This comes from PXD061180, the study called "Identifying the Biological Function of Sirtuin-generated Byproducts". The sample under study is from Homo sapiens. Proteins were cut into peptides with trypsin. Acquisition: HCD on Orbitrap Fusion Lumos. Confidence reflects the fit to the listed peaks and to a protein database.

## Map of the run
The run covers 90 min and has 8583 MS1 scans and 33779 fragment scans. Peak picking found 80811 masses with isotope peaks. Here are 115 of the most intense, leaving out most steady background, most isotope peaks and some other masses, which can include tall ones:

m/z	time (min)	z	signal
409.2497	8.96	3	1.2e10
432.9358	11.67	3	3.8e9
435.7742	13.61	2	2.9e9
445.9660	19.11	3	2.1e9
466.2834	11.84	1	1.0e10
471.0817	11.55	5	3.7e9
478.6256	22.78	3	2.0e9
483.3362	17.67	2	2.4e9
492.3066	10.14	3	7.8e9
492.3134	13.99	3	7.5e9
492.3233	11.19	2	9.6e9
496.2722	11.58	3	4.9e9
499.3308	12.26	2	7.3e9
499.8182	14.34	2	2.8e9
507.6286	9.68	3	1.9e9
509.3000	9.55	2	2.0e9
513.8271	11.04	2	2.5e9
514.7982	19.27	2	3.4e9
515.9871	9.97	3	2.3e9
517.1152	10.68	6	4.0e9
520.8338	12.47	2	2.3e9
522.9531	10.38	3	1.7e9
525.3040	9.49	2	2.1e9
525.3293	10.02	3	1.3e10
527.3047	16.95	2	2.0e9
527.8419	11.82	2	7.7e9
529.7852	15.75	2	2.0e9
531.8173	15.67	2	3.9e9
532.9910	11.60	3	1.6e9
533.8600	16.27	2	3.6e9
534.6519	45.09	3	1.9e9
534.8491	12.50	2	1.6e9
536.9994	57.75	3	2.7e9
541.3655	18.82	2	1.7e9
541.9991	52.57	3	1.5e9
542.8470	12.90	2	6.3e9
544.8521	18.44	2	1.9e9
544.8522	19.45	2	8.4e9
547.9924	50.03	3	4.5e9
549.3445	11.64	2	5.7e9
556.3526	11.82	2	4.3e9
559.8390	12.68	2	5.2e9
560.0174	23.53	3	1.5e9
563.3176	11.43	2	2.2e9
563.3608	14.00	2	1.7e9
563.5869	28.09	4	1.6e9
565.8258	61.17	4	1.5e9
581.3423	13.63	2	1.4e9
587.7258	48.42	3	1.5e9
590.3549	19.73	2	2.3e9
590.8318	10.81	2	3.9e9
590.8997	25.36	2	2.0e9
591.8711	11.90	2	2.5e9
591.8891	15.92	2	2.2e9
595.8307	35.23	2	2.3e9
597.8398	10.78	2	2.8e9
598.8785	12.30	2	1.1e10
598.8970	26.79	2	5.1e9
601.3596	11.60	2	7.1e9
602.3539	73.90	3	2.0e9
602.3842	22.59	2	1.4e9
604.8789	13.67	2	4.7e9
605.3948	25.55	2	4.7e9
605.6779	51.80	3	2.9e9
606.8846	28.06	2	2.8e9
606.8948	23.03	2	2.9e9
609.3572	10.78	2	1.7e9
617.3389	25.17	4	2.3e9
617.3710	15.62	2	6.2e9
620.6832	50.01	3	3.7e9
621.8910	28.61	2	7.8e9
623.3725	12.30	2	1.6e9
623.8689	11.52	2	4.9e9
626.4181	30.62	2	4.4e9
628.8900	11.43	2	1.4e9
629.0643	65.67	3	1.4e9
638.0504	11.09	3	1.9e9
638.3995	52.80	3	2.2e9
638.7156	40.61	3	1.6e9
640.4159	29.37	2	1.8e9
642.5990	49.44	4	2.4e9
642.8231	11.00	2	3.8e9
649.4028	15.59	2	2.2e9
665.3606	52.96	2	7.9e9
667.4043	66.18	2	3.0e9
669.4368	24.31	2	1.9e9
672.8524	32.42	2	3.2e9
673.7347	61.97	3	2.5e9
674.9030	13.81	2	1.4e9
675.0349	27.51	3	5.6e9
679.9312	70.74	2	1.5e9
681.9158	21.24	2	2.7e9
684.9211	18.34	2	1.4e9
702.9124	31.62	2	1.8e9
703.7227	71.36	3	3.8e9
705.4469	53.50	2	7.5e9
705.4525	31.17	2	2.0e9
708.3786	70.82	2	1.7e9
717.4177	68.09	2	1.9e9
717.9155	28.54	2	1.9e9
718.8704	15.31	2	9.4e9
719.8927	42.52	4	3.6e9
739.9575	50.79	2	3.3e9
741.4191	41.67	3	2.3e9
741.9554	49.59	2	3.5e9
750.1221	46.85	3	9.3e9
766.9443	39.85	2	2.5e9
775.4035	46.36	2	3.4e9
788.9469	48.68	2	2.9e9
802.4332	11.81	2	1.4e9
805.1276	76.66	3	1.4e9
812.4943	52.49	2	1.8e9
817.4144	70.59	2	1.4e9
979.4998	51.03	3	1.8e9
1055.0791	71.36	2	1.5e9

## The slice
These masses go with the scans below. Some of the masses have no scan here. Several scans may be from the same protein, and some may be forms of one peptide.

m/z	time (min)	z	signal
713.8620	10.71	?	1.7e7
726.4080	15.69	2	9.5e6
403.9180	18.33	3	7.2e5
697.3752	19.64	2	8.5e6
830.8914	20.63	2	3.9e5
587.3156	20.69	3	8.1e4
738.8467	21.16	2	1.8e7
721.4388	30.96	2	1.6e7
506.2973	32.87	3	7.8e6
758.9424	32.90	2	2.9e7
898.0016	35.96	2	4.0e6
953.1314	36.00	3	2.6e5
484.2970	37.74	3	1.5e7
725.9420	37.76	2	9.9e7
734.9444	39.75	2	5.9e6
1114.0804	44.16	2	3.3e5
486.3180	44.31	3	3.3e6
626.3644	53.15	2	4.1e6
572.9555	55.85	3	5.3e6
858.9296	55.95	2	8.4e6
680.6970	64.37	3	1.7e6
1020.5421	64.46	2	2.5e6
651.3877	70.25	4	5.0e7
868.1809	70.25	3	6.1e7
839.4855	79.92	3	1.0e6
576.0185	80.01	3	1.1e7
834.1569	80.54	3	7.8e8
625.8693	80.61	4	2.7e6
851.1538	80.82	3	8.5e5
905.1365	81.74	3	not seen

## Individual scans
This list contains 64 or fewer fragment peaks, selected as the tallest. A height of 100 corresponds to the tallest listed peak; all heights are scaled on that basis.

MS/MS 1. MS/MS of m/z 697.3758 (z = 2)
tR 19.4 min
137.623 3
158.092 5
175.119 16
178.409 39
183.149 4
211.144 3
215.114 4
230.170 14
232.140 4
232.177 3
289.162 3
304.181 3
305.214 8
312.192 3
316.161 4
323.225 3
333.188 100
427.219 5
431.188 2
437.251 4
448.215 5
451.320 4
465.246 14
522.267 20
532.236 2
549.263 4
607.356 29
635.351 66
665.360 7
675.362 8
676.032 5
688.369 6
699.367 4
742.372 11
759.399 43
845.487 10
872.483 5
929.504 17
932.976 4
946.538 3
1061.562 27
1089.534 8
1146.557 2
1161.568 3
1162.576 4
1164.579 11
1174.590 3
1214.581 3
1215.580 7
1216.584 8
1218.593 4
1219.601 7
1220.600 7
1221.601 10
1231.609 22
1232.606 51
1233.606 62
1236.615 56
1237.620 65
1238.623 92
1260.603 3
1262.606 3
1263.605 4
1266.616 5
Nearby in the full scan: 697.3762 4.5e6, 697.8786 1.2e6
Matched peaks: y1 (175.119), y2 (232.140), y3 (333.188), y4 (448.215), y5 (549.263), y7 (759.399), y8 (872.483), y9 (929.504), b1 (465.246), b2 (522.267), b3 (635.351), b5 (845.487), b6 (946.538), b7 (1061.562), y1-NH3 (158.092), y2-NH3 (215.114), y3-NH3 (316.161), y4-NH3 (431.188), y5-NH3 (532.236), y7-NH3 (742.372), a1 (437.251), a3 (607.356), precursor-H2O^2 (688.369), internal IP-CO (183.149), internal IP (211.144), internal PIT (312.192), internal PITD (427.219), tag ion (305.214)
Peptide: (+304.21)-C(+57.02)GIPITDTGR
ID confidence: confident
Protein: Inosine-5'-monophosphate dehydrogenase 2 (IMPDH2, P12268)

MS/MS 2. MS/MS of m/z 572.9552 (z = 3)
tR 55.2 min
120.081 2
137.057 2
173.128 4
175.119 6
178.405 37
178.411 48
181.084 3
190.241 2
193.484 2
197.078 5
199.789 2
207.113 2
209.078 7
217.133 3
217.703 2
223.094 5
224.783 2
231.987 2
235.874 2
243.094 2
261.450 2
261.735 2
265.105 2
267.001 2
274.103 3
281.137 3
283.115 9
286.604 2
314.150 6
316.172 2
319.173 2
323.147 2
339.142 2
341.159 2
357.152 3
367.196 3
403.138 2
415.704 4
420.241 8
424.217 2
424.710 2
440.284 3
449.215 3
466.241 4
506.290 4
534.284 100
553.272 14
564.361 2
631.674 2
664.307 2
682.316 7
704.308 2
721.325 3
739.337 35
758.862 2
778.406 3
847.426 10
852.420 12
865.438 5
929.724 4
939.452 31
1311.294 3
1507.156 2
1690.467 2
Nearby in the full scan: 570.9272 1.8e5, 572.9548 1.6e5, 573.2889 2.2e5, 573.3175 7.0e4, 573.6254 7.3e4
Matched peaks: y1 (175.119), y3 (319.173), y4 (466.241), y5 (553.272), y6 (682.316), y7 (739.337), y8 (852.420), y9 (939.452), b1 (420.241), b2 (534.284), b4 (778.406), b5 (865.438), y4-NH3 (449.215), y6-H2O (664.307), y7-H2O (721.325), b5-H2O (847.426), a2 (506.290), internal GES (274.103), imm F (120.081)
Peptide: (+304.21)-DNPFSLGESFGSR
ID confidence: confident
Protein: ADP-ribosylation factor GTPase-activating protein 2 (ARFGAP2, Q8N6H7)

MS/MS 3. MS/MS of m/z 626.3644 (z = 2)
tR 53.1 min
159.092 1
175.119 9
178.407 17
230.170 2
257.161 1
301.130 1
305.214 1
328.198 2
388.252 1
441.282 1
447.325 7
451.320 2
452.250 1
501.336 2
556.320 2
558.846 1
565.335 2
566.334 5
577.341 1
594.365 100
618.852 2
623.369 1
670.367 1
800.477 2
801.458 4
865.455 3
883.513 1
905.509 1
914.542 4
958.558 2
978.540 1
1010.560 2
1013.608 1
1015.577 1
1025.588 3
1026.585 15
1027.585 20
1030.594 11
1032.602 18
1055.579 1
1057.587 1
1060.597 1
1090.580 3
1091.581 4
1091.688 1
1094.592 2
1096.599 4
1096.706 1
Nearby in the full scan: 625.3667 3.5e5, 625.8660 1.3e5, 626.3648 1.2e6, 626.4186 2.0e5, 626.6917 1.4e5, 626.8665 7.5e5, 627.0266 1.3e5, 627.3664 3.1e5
Matched peaks: y1 (175.119), y6 (800.477), b1 (452.250), b2 (565.335), b4 (865.455), b5 (978.540), y2-NH3 (257.161), y5-NH3 (670.367), b2-CH4SO (501.336), b4-CH4SO (801.458), b5-CH4SO (914.542), b6-CH4SO (1013.608), precursor-CH4SO^2 (594.365), imm W (159.092), tag ion (305.214)
Peptide: (+304.21)-M(+15.99)IWNLVR
ID confidence: likely
Protein: Endothelin-converting enzyme 1 (ECE1, P42892), if the peptide is right

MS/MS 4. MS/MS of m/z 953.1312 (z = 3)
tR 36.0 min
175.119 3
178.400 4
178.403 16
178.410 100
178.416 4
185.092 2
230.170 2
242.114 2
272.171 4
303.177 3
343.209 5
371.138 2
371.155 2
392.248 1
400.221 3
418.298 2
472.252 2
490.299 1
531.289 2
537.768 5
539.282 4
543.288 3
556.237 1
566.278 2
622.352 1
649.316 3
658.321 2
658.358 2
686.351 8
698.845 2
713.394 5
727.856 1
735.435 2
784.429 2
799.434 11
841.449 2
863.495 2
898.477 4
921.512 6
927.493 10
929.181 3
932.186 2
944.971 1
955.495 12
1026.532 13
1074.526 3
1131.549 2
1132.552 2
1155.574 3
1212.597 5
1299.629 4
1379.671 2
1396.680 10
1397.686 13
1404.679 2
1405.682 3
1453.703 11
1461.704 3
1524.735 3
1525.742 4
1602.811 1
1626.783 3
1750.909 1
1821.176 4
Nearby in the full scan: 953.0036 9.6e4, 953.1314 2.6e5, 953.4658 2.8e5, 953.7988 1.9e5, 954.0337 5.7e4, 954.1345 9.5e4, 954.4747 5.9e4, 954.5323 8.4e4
Matched peaks: y1 (175.119), y2 (272.171), y3 (343.209), y4 (472.252), y5 (543.288), y7 (713.394), y8 (784.429), y9 (841.449), y10 (898.477), y11 (955.495), y12 (1026.532), y13 (1155.574), y14 (1212.597), y15 (1299.629), y16 (1396.680), y16^2 (698.845), y17 (1453.703), y18 (1524.735), b1 (392.248), b2 (539.282), b3 (686.351), b4 (799.434), b5 (927.493), b6 (1074.526), b7 (1131.549), b10 (1404.679), b11 (1461.704), b3-CH4SO (622.352), b4-CH4SO (735.435), b5-CH4SO (863.495), a3 (658.358), internal PS (185.092), internal GPS (242.114), internal PSGE (371.155), b7 isotope (1132.552), y16 isotope (1397.686), b10 isotope (1405.682), y18 isotope (1525.742)
Peptide: (+304.21)-SM(+15.99)FLQM(+15.99)GTTAGPSGEAGGGAGLAEAPR
ID confidence: confident
Protein: Neurabin-2 (PPP1R9B, Q96SB3)

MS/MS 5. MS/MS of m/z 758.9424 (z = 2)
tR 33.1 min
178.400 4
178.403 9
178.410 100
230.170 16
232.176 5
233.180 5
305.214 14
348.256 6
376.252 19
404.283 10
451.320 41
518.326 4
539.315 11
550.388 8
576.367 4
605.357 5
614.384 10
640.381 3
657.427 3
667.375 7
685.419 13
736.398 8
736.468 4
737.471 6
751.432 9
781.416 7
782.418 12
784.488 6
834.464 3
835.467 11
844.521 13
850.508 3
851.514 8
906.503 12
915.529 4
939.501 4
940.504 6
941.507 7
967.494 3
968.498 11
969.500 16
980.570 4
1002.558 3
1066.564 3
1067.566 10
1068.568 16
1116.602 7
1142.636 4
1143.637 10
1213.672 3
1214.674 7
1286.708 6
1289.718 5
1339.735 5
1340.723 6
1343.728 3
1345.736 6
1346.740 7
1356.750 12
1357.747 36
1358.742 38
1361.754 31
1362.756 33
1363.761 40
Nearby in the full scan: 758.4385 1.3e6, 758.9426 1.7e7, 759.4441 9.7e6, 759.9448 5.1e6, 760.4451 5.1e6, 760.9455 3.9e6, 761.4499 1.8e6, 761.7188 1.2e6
Matched peaks: y1 (451.320), y2 (550.388), y3 (736.468), y4 (850.508), b1 (376.252), b2 (539.315), b3 (667.375), b4 (781.416), b5 (967.494), b6 (1066.564), a1 (348.256), a5 (939.501), tag ion (305.214)
Peptide: (+304.21)-AYQNWVK(+304.21)
ID confidence: confident
Protein: Endothelin-converting enzyme 1 (ECE1, P42892)

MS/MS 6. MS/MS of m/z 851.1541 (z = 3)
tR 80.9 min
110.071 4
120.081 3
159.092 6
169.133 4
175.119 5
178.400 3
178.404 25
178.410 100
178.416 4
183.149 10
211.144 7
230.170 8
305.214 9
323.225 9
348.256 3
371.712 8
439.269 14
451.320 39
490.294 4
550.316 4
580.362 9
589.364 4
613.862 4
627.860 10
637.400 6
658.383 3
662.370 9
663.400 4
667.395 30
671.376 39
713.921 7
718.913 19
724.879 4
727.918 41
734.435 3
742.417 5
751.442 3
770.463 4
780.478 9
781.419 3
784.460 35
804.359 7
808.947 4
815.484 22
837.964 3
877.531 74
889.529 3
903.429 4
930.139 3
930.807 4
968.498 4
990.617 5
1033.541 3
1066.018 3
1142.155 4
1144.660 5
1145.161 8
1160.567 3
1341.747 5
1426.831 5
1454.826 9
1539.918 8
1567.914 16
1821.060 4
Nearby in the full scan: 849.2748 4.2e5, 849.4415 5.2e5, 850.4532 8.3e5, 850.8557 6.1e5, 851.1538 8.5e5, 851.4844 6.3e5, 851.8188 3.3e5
Matched peaks: y1 (451.320), y2 (580.362), y3 (667.395), y4 (780.478), y5 (877.531), y5^2 (439.269), y6 (990.617), b10^2 (724.879), b11^2 (781.419), b12^2 (837.964), tag ion (305.214)
Peptide: (+304.21)-C(+57.02)RP(+15.99)DQLTGLSLLPLSEK(+304.21)
ID confidence: unlikely
Protein: Plectin (PLEC, Q15149), if the peptide is right

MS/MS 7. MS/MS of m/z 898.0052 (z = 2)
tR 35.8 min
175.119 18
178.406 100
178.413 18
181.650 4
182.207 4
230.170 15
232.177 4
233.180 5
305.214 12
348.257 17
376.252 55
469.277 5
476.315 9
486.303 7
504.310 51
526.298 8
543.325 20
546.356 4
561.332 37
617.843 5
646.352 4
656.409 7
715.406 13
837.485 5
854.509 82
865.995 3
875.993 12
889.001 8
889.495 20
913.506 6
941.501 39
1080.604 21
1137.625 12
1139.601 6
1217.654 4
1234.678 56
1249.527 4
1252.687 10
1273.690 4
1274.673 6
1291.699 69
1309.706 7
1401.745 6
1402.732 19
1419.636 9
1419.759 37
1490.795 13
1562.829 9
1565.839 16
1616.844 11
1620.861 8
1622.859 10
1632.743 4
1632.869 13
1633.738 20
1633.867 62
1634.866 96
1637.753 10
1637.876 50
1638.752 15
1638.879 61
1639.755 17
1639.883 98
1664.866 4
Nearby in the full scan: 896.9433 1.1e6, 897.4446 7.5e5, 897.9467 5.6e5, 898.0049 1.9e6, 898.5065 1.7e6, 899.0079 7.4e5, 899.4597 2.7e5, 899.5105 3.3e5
Matched peaks: y1 (175.119), y4 (486.303), y5 (543.325), y6 (656.409), y8 (854.509), y10 (1080.604), y11 (1137.625), y12 (1234.678), y12^2 (617.843), y13 (1291.699), y13^2 (646.352), y14 (1419.759), b1 (376.252), b2 (504.310), b3 (561.332), b5 (715.406), b7 (941.501), b9 (1139.601), b10 (1252.687), b11 (1309.706), y4-NH3 (469.277), y5-NH3 (526.298), y8-NH3 (837.485), y12-NH3 (1217.654), y13-H2O (1273.690), y13-NH3 (1274.673), y14-H2O (1401.745), y14-NH3 (1402.732), a1 (348.257), a2 (476.315), a7 (913.506), precursor-H2O^2 (889.001), precursor-NH3^2 (889.495), tag ion (305.214)
Peptide: (+304.21)-AQGPGPEPTLGPLTR
ID confidence: confident
Protein: Transmembrane prolyl 4-hydroxylase (P4HTM, Q9NXG6)

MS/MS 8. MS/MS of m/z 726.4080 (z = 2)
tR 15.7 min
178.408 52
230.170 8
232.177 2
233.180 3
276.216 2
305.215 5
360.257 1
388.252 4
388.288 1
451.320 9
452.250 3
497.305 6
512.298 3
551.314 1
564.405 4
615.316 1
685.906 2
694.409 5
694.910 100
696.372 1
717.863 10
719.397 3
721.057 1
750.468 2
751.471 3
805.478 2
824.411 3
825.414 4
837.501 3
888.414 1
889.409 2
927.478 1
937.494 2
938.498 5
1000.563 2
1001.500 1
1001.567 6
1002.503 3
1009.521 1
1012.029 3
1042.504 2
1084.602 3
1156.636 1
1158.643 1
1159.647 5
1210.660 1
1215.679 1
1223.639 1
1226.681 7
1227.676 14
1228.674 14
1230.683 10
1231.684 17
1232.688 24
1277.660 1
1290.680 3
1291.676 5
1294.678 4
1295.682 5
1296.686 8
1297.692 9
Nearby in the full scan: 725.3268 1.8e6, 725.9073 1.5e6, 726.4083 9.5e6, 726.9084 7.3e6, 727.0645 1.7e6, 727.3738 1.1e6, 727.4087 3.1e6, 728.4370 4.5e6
Matched peaks: y1 (451.320), y2 (564.405), y4 (750.468), y5 (837.501), y6 (1000.563), b1 (452.250), b2 (615.316), b5 (888.414), b6 (1001.500), b2-CH4SO (551.314), b5-CH4SO (824.411), b6-CH4SO (937.494), precursor-CH4SO^2 (694.409), tag ion (305.215)
Peptide: (+304.21)-M(+15.99)YSGELK(+304.21)
ID confidence: likely
Protein: Inosine-5'-monophosphate dehydrogenase 2 (IMPDH2, P12268) (or a close relative), if the peptide is right

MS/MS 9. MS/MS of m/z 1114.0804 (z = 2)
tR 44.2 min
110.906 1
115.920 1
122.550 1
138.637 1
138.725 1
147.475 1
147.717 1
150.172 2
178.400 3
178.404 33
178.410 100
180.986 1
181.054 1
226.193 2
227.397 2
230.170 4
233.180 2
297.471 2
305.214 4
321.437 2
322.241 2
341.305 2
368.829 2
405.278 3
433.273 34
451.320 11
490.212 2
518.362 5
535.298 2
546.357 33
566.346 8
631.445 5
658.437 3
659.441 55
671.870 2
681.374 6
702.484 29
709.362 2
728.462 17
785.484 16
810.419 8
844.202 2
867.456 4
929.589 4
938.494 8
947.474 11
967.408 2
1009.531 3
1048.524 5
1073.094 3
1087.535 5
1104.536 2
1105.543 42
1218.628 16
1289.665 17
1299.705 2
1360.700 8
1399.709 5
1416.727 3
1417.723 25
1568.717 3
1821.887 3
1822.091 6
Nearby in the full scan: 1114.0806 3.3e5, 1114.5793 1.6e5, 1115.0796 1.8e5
Matched peaks: y1 (451.320), y2 (566.346), y3 (681.374), y4 (810.419), y5 (947.474), y6 (1048.524), y7 (1105.543), y8 (1218.628), y9 (1289.665), y10 (1360.700), y12 (1568.717), b1 (433.273), b2 (546.357), b3 (659.441), b5 (867.456), b6 (938.494), b7 (1009.531), y7-H2O (1087.535), a1 (405.278), a2 (518.362), a3 (631.445), tag ion (305.214)
Peptide: (+304.21)-QLLC(+47.98)GAAIGTHEDDK(+304.21)
ID confidence: probable
Protein: Inosine-5'-monophosphate dehydrogenase 2 (IMPDH2, P12268)

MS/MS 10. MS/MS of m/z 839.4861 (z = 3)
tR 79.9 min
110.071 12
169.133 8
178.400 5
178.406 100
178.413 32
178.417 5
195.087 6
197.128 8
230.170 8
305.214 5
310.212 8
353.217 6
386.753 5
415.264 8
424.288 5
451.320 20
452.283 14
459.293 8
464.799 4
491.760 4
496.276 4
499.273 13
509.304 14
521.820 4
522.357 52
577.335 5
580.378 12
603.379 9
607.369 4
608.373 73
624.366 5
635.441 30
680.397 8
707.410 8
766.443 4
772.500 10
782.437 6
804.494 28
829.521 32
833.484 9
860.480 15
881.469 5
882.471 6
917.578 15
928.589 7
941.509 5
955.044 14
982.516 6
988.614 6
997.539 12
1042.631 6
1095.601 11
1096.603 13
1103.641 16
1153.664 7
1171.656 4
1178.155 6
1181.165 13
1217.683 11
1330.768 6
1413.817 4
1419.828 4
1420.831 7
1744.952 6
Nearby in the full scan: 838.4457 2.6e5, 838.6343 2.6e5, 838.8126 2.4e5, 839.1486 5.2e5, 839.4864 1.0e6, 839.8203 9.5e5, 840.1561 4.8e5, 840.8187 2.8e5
Matched peaks: -
Peptide: no reliable match

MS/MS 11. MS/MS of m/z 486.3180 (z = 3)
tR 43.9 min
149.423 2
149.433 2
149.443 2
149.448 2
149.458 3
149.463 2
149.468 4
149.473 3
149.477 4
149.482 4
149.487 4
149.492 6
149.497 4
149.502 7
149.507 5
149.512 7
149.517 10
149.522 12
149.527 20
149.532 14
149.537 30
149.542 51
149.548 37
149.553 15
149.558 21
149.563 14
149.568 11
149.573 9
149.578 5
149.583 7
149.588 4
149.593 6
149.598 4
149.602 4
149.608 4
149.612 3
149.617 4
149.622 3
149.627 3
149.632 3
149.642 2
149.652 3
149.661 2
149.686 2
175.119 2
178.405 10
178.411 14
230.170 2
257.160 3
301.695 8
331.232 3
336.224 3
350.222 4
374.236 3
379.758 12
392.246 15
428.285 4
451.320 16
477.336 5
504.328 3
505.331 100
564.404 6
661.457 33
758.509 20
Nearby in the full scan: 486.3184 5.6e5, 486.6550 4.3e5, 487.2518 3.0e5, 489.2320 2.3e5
Matched peaks: y1 (451.320), y4 (758.509), y4^2 (379.758), y5^2 (428.285), b2 (505.331), a2 (477.336)
Peptide: (+304.21)-LSPPLPPK(+304.21)
ID confidence: possible
Competing matches: (+304.21)-LSPPPLPK(+304.21) [unlikely]
The peaks leave doubt about the order of one residue pair.
Protein: Phosphatase and actin regulator 1 (PHACTR1, Q9C0D0), if the peptide is right

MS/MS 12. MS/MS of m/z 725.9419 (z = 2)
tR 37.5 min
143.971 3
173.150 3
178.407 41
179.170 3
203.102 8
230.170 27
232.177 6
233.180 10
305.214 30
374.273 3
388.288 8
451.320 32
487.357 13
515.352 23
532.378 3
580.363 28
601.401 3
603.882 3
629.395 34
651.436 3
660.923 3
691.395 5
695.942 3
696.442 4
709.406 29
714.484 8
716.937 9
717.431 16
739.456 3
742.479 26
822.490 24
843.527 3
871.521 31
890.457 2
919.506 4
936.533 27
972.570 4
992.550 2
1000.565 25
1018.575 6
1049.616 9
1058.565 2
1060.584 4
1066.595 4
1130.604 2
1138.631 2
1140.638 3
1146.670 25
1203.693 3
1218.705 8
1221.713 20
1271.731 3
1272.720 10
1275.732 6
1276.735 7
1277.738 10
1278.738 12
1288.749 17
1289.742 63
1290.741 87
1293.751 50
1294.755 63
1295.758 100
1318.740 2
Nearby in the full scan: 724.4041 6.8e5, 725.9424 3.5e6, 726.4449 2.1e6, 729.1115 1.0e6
Matched peaks: y1 (451.320), y2 (580.363), y3 (709.406), y4 (822.490), y5 (936.533), y6 (1049.616), b2 (515.352), b3 (629.395), b4 (742.479), b5 (871.521), b6 (1000.565), y3-H2O (691.395), y5-NH3 (919.506), a1 (374.273), a2 (487.357), a3 (601.401), a4 (714.484), a5 (843.527), a6 (972.570), precursor-H2O^2 (716.937), precursor-NH3^2 (717.431), tag ion (305.214)
Peptide: (+304.21)-PLNLEEK(+304.21)
ID confidence: probable

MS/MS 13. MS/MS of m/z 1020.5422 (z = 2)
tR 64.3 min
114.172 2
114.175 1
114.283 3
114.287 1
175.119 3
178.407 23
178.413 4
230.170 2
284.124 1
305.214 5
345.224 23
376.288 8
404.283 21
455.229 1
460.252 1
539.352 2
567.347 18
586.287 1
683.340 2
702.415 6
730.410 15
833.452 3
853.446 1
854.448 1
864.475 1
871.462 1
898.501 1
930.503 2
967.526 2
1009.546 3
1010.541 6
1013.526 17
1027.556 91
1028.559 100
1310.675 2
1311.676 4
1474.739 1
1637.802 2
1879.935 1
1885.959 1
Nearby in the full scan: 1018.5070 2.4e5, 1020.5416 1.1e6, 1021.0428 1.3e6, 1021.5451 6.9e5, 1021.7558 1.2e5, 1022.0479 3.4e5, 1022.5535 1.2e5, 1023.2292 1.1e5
Matched peaks: y1 (175.119), y3 (345.224), y4 (460.252), y7 (833.452), y8 (930.503), y9 (1027.556), y12 (1310.675), b1 (404.283), b2 (567.347), b3 (730.410), b5 (898.501), b6 (1013.526), y9-H2O (1009.546), a1 (376.288), a2 (539.352), a3 (702.415), internal PAD (284.124), internal PPPY (455.229), internal PPYID (586.287), internal PPPYID (683.340), tag ion (305.214), y9 isotope (1028.559)
Peptide: (+304.21)-VYYPADPPPYIDGIR
ID confidence: confident
Protein: Calpain-7 (CAPN7, Q9Y6W3)

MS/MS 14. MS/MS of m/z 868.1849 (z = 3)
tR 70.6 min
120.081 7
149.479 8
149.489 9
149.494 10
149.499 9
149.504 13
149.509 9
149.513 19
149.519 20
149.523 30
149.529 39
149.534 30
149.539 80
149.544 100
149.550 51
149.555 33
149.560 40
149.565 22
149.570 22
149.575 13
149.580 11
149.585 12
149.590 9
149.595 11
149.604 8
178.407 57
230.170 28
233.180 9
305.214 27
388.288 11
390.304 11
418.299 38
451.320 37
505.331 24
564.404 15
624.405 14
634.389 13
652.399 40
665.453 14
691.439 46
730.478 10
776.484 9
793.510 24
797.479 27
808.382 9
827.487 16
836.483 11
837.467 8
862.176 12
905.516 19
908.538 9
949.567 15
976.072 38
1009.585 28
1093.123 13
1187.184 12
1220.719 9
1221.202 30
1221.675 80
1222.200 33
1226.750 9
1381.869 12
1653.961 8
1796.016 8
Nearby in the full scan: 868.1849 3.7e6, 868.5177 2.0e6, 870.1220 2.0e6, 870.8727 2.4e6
Matched peaks: y1 (451.320), y2 (564.404), y3 (665.453), y4 (793.510), y5 (908.538), y6 (1009.585), y8 (1221.675), y9 (1653.961), y9^2 (827.487), y12^2 (976.072), y14^2 (1093.123), b1 (418.299), b2 (505.331), b3 (652.399), b5 (836.483), b6 (949.567), b7 (1381.869), b7^2 (691.439), b9^2 (797.479), b11^2 (905.516), y4-NH3 (776.484), b3-H2O (634.389), a1 (390.304), a3 (624.405), precursor-H2O^3 (862.176), internal PSIK(+304.21) (730.478), imm F (120.081), tag ion (305.214)
Peptide: (+304.21)-LSFPSIK(+304.21)PDTDQTLK(+304.21)
ID confidence: confident
Protein: Zinc finger protein ubi-d4 (DPF2, Q92785)

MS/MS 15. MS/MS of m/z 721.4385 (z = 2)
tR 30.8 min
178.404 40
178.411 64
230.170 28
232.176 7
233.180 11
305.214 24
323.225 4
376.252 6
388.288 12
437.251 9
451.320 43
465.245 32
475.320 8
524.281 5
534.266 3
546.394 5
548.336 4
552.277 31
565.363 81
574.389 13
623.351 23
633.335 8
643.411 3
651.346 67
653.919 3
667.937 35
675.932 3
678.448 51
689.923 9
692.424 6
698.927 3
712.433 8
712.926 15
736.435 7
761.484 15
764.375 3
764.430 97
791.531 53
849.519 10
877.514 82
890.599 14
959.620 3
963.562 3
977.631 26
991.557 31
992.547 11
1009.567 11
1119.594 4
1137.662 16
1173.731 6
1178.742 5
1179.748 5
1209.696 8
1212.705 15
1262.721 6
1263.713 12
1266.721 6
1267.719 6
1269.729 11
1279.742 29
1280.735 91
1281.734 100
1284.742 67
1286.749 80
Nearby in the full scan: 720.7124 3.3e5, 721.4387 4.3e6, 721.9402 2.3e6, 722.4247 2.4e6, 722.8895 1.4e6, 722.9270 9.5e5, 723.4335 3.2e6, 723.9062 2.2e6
Matched peaks: y1 (451.320), y2 (565.363), y3 (678.448), y4 (791.531), y5 (890.599), y6 (977.631), b1 (465.245), b2 (552.277), b3 (651.346), b4 (764.430), b5 (877.514), b6 (991.557), y2-NH3 (548.336), y6-H2O (959.620), b2-H2O (534.266), b3-H2O (633.335), a1 (437.251), a2 (524.281), a3 (623.351), a4 (736.435), a5 (849.519), a6 (963.562), precursor-H2O^2 (712.433), precursor-NH3^2 (712.926), tag ion (305.214)
Peptide: (+304.21)-C(+57.02)SVLINK(+304.21)
ID confidence: confident
Protein: N(G),N(G)-dimethylarginine dimethylaminohydrolase 1 (DDAH1, O94760)

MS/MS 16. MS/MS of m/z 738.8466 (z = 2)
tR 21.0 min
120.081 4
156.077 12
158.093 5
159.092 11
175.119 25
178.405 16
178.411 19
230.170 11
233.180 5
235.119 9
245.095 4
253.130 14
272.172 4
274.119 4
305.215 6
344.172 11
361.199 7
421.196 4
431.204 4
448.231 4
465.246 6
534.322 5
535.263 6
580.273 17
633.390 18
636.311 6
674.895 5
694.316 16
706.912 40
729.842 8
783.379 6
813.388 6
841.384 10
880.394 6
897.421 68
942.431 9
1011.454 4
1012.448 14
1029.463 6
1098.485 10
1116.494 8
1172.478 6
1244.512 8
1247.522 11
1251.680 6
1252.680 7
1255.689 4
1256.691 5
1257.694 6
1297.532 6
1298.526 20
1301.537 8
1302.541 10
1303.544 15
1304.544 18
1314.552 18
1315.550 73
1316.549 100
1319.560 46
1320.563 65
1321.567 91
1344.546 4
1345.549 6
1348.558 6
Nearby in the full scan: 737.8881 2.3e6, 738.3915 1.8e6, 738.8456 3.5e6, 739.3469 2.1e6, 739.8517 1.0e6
Matched peaks: y1 (175.119), y2 (361.199), y3 (448.231), y4 (535.263), y5 (636.311), y6 (783.379), y7 (897.421), y8 (1012.448), b1 (465.246), b2 (580.273), b3 (694.316), b4 (841.384), b5 (942.431), b6 (1029.463), b7 (1116.494), y1-NH3 (158.093), y2-NH3 (344.172), y3-NH3 (431.204), y7-NH3 (880.394), b6-H2O (1011.454), b7-H2O (1098.485), a4 (813.388), precursor-H2O^2 (729.842), imm F (120.081), imm W (159.092), tag ion (305.215)
Peptide: (+304.21)-C(+57.02)DNFTSSWR
ID confidence: confident
Protein: Plectin (PLEC, Q15149)

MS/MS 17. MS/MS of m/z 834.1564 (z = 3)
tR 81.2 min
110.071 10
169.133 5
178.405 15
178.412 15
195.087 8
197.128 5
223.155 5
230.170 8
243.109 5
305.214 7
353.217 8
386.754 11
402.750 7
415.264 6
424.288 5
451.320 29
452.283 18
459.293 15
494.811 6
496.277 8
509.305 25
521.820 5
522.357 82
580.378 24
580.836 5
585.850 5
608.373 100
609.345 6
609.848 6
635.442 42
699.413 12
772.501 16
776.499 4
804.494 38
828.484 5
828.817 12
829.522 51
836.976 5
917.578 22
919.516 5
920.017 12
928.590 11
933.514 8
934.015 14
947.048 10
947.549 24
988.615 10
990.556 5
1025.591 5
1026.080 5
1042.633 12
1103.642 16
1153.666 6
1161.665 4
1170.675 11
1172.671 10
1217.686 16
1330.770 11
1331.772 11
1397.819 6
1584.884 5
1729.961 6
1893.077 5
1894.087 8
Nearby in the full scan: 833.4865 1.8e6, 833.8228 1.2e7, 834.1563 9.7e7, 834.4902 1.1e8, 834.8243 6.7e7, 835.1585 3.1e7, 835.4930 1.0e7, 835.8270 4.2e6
Matched peaks: y1 (451.320), y2 (522.357), y3 (635.442), y4 (772.501), y4^2 (386.754), y5 (829.522), y5^2 (415.264), y6 (928.590), y7 (1042.633), y7^2 (521.820), y8^2 (585.850), y11 (1397.819), y11^2 (699.413), y16 (1893.077), y16^2 (947.048), b1 (452.283), b2 (509.305), b3 (608.373), b5 (804.494), b6 (917.578), b7 (988.615), b8 (1103.642), b10 (1217.686), b11 (1330.770), b16^2 (933.514), y8-NH3 (1153.666), a1 (424.288), a3 (580.378), a5 (776.499), precursor-NH3^3 (828.484), internal VP-CO (169.133), internal GH (195.087), internal VP (197.128), internal QN (243.109), internal GVPV (353.217), internal PVIAD (496.277), imm H (110.071), tag ion (305.214), precursor-NH3^3 isotope (828.817), b16^2 isotope (934.015), b11 isotope (1331.772), y16 isotope (1894.087)
Peptide: (+304.21)-FGVPVIADGGIQNVGHIAK(+304.21)
ID confidence: confident
Protein: Inosine-5'-monophosphate dehydrogenase 2 (IMPDH2, P12268)

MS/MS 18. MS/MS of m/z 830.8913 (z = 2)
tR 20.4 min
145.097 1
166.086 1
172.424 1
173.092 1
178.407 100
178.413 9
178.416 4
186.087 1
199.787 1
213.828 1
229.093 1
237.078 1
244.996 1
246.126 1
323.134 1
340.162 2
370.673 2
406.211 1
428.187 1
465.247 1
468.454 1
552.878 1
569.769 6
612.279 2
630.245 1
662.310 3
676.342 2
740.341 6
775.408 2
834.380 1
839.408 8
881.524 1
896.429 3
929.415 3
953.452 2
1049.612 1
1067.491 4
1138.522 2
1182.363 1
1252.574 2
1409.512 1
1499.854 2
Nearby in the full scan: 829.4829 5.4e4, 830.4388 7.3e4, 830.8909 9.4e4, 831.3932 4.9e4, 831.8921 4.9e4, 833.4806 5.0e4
Matched peaks: y1 (166.086), b1 (465.247), b2 (612.279), b3 (740.341), b4 (839.408), b5 (896.429), b6 (953.452), b7 (1067.491), b8 (1138.522), b9 (1252.574), b3-CH4SO (676.342), b4-CH4SO (775.408)
Peptide: (+304.21)-C(+57.02)M(+15.99)QVGGNANATAF
ID confidence: confident
Protein: ADP-ribosylation factor GTPase-activating protein 2 (ARFGAP2, Q8N6H7)

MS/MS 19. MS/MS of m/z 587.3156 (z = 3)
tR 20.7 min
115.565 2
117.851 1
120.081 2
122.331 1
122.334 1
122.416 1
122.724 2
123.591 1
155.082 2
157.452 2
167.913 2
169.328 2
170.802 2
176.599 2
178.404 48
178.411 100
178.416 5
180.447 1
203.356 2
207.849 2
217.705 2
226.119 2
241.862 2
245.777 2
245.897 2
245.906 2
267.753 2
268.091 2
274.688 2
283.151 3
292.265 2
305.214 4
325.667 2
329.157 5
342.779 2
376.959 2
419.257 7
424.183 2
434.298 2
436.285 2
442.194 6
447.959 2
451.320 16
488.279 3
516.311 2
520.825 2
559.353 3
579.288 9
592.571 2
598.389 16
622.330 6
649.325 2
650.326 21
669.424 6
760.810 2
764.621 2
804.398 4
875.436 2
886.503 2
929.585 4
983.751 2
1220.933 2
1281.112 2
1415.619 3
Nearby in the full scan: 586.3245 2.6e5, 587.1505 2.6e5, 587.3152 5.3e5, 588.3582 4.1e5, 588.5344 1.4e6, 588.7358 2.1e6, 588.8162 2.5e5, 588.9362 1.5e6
Matched peaks: y1 (451.320), y2 (598.389), y3 (669.424), b1 (419.257), b2 (579.288), b3 (650.326), b5 (804.398), b6 (875.436), y1-NH3 (434.298), a3 (622.330), internal APG (226.119), internal PGATD (442.194), imm F (120.081), tag ion (305.214)
Peptide: (+304.21)-NC(+57.02)APGATDAFK(+304.21)
ID confidence: confident
Protein: DnaJ homolog subfamily C member 18 (DNAJC18, Q9H819)

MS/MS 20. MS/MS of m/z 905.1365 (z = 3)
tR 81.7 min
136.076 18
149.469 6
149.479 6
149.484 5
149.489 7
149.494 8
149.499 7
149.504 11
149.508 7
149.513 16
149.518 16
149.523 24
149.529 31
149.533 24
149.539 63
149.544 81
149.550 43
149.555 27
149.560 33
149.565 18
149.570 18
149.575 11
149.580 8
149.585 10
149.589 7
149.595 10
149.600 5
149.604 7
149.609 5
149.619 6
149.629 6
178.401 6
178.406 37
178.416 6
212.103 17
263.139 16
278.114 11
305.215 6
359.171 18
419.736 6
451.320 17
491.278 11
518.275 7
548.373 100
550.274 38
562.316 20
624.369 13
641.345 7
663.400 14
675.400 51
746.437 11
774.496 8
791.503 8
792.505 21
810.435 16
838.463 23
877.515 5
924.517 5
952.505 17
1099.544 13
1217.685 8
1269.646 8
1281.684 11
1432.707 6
Matched peaks: y1 (451.320), y2 (548.373), y3 (663.400), y4 (810.435), y8 (1281.684), y8^2 (641.345), b2 (491.278), b3 (562.316), b4 (675.400), b5 (838.463), b6 (952.505), b7 (1099.544), b9 (1269.646), b10 (1432.707), y4-CH4SO (746.437), y8-CH4SO (1217.685), a6 (924.517), internal PNF (359.171), imm Y (136.076), tag ion (305.215)
Peptide: (+304.21)-ADAIYNM(+15.99)IGYPNFIM(+15.99)DPK(+304.21)
ID confidence: confident
Protein: Endothelin-converting enzyme 1 (ECE1, P42892)

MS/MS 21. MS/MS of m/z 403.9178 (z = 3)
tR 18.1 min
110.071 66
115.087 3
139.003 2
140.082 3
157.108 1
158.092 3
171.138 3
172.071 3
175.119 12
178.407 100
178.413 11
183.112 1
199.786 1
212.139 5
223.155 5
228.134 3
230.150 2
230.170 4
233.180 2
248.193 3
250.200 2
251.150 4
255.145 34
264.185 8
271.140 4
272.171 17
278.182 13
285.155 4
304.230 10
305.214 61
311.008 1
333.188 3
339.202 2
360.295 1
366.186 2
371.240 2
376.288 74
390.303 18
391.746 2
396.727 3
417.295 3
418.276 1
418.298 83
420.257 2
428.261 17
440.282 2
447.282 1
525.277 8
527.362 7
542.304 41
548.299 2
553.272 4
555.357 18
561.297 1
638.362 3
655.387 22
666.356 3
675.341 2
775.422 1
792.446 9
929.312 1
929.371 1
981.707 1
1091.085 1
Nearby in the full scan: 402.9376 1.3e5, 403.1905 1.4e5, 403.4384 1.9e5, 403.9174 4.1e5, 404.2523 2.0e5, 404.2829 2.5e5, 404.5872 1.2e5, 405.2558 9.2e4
Matched peaks: y1 (175.119), y2 (272.171), y3 (371.240), y4 (428.261), y5 (542.304), y6 (655.387), y7 (792.446), y7^2 (396.727), b1 (418.298), b2 (555.357), b2^2 (278.182), b4^2 (391.746), b5^2 (420.257), y1-H2O (157.108), y1-NH3 (158.092), y2-NH3 (255.145), y5-NH3 (525.277), y6-NH3 (638.362), y7-NH3 (775.422), a1 (390.303), a2 (527.362), internal NG (172.071), internal HL-CO (223.155), internal LN (228.134), internal HL (251.150), internal NGV (271.140), internal LNG (285.155), imm H (110.071), tag ion (305.214)
Peptide: (+304.21)-LHLNGVPR
ID confidence: confident
Protein: Calpain-7 (CAPN7, Q9Y6W3)

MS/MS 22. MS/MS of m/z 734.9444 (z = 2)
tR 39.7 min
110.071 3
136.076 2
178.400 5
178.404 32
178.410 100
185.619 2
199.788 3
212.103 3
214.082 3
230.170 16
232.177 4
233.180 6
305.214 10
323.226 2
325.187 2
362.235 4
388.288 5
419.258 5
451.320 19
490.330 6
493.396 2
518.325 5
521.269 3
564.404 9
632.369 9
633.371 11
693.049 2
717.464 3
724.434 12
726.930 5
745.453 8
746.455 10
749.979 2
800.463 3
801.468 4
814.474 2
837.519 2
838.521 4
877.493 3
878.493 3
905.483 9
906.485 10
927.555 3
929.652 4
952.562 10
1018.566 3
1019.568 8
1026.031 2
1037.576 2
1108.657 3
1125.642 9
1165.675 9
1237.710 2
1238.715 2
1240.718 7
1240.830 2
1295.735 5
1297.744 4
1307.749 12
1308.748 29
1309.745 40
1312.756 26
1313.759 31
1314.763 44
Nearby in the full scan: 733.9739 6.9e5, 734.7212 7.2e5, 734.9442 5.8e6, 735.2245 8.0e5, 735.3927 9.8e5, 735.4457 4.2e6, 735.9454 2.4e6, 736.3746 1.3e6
Matched peaks: y1 (451.320), y2 (564.404), y3 (724.434), y4 (837.519), b1 (362.235), b2 (419.258), b3 (518.325), b4 (632.369), b5 (745.453), b6 (905.483), b7 (1018.566), a3 (490.330), a6 (877.493), tag ion (305.214), a6 isotope (878.493), b6 isotope (906.485)
Peptide: (+304.21)-GGVNIC(+57.02)LK(+304.21)
ID confidence: probable
Protein: Inositol polyphosphate 5-phosphatase K (INPP5K, Q9BT40)

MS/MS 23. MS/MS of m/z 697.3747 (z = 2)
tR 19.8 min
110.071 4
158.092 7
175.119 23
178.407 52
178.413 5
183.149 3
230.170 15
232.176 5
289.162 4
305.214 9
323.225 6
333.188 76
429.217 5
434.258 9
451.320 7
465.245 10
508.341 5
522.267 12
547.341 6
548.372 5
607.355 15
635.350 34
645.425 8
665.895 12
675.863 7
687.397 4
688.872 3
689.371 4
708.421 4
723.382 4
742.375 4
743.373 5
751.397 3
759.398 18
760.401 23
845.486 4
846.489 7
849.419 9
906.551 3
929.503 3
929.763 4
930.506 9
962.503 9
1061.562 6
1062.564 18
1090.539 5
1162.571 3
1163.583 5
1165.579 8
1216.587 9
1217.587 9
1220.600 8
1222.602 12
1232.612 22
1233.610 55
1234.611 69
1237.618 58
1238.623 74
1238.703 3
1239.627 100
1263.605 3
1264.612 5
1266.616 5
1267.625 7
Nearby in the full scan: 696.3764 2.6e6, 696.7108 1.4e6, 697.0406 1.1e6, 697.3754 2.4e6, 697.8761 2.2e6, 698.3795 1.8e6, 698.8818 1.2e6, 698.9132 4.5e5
The same precursor as scan 1 and at about the same time. The peaks in common include that scan's b2, b3, b5, b7, y1, y3, y7 and y9.
Matched peaks: y1 (175.119), y3 (333.188), y7 (759.398), y9 (929.503), b1 (465.245), b2 (522.267), b3 (635.350), b5 (845.486), b7 (1061.562), y1-NH3 (158.092), y7-NH3 (742.375), a3 (607.355), tag ion (305.214)
Peptide: (+304.21)-C(+57.02)GIPITDTGR
ID confidence: confident
Protein: Inosine-5'-monophosphate dehydrogenase 2 (IMPDH2, P12268)

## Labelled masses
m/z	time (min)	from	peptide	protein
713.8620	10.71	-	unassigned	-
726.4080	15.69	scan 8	(+304.21)-M(+15.99)YSGELK(+304.21) (uncertain)	IMPDH2 (or a close relative), if the peptide is right
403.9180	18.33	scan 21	(+304.21)-LHLNGVPR	CAPN7
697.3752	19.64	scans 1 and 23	(+304.21)-C(+57.02)GIPITDTGR	IMPDH2
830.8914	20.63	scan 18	(+304.21)-C(+57.02)M(+15.99)QVGGNANATAF	ARFGAP2
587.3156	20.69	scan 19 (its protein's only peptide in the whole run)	(+304.21)-NC(+57.02)APGATDAFK(+304.21)	DNAJC18 (rests on one peptide)
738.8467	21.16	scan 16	(+304.21)-C(+57.02)DNFTSSWR	PLEC
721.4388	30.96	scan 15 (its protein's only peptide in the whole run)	(+304.21)-C(+57.02)SVLINK(+304.21)	DDAH1 (rests on one peptide)
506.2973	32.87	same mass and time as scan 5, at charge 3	(+304.21)-AYQNWVK(+304.21)	ECE1
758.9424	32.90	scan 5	(+304.21)-AYQNWVK(+304.21)	ECE1
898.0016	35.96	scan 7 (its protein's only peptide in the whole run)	(+304.21)-AQGPGPEPTLGPLTR	P4HTM (rests on one peptide)
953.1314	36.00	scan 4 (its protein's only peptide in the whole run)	(+304.21)-SM(+15.99)FLQM(+15.99)GTTAGPSGEAGGGAGLAEAPR	PPP1R9B (rests on one peptide)
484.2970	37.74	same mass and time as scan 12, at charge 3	(+304.21)-PLNLEEK(+304.21)	-
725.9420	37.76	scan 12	(+304.21)-PLNLEEK(+304.21)	-
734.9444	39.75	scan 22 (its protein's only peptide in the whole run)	(+304.21)-GGVNIC(+57.02)LK(+304.21)	INPP5K (rests on one peptide)
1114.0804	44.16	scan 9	(+304.21)-QLLC(+47.98)GAAIGTHEDDK(+304.21)	IMPDH2
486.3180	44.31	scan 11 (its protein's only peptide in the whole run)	(+304.21)-LSPPLPPK(+304.21) (uncertain)	PHACTR1, if the peptide is right (rests on one peptide)
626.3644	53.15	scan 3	(+304.21)-M(+15.99)IWNLVR (uncertain)	ECE1, if the peptide is right
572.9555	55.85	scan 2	(+304.21)-DNPFSLGESFGSR	ARFGAP2
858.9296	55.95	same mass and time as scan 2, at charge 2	(+304.21)-DNPFSLGESFGSR	ARFGAP2
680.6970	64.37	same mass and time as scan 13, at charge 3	(+304.21)-VYYPADPPPYIDGIR	CAPN7
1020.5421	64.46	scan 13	(+304.21)-VYYPADPPPYIDGIR	CAPN7
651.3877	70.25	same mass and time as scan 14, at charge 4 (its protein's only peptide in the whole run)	(+304.21)-LSFPSIK(+304.21)PDTDQTLK(+304.21)	DPF2 (rests on one peptide)
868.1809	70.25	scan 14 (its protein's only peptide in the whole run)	(+304.21)-LSFPSIK(+304.21)PDTDQTLK(+304.21)	DPF2 (rests on one peptide)
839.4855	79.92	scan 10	unassigned	-
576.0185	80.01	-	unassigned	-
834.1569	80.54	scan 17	(+304.21)-FGVPVIADGGIQNVGHIAK(+304.21)	IMPDH2
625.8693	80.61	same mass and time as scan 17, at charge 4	(+304.21)-FGVPVIADGGIQNVGHIAK(+304.21)	IMPDH2
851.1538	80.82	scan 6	(+304.21)-C(+57.02)RP(+15.99)DQLTGLSLLPLSEK(+304.21) (only a guess)	PLEC, if the peptide is right
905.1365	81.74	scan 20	(+304.21)-ADAIYNM(+15.99)IGYPNFIM(+15.99)DPK(+304.21)	ECE1

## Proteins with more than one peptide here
- Scans 1, 9, 17 and 23: 3 peptides of Inosine-5'-monophosphate dehydrogenase 2 (IMPDH2, P12268). These scans cover residues 140-149, 243-257 and 357-375 of its 514 residues. Scan 8 may belong here too.
- Scans 2 and 18: 2 peptides of ADP-ribosylation factor GTPase-activating protein 2 (ARFGAP2, Q8N6H7). These scans cover residues 79-91 and 360-372 of its 521 residues.
- Scans 5 and 20: 2 peptides of Endothelin-converting enzyme 1 (ECE1, P42892). These scans cover residues 497-514 and 681-687 of its 770 residues. Scan 3 may belong here too.
- Scans 13 and 21: 2 peptides of Calpain-7 (CAPN7, Q9Y6W3). These scans cover residues 336-343 and 618-632 of its 813 residues.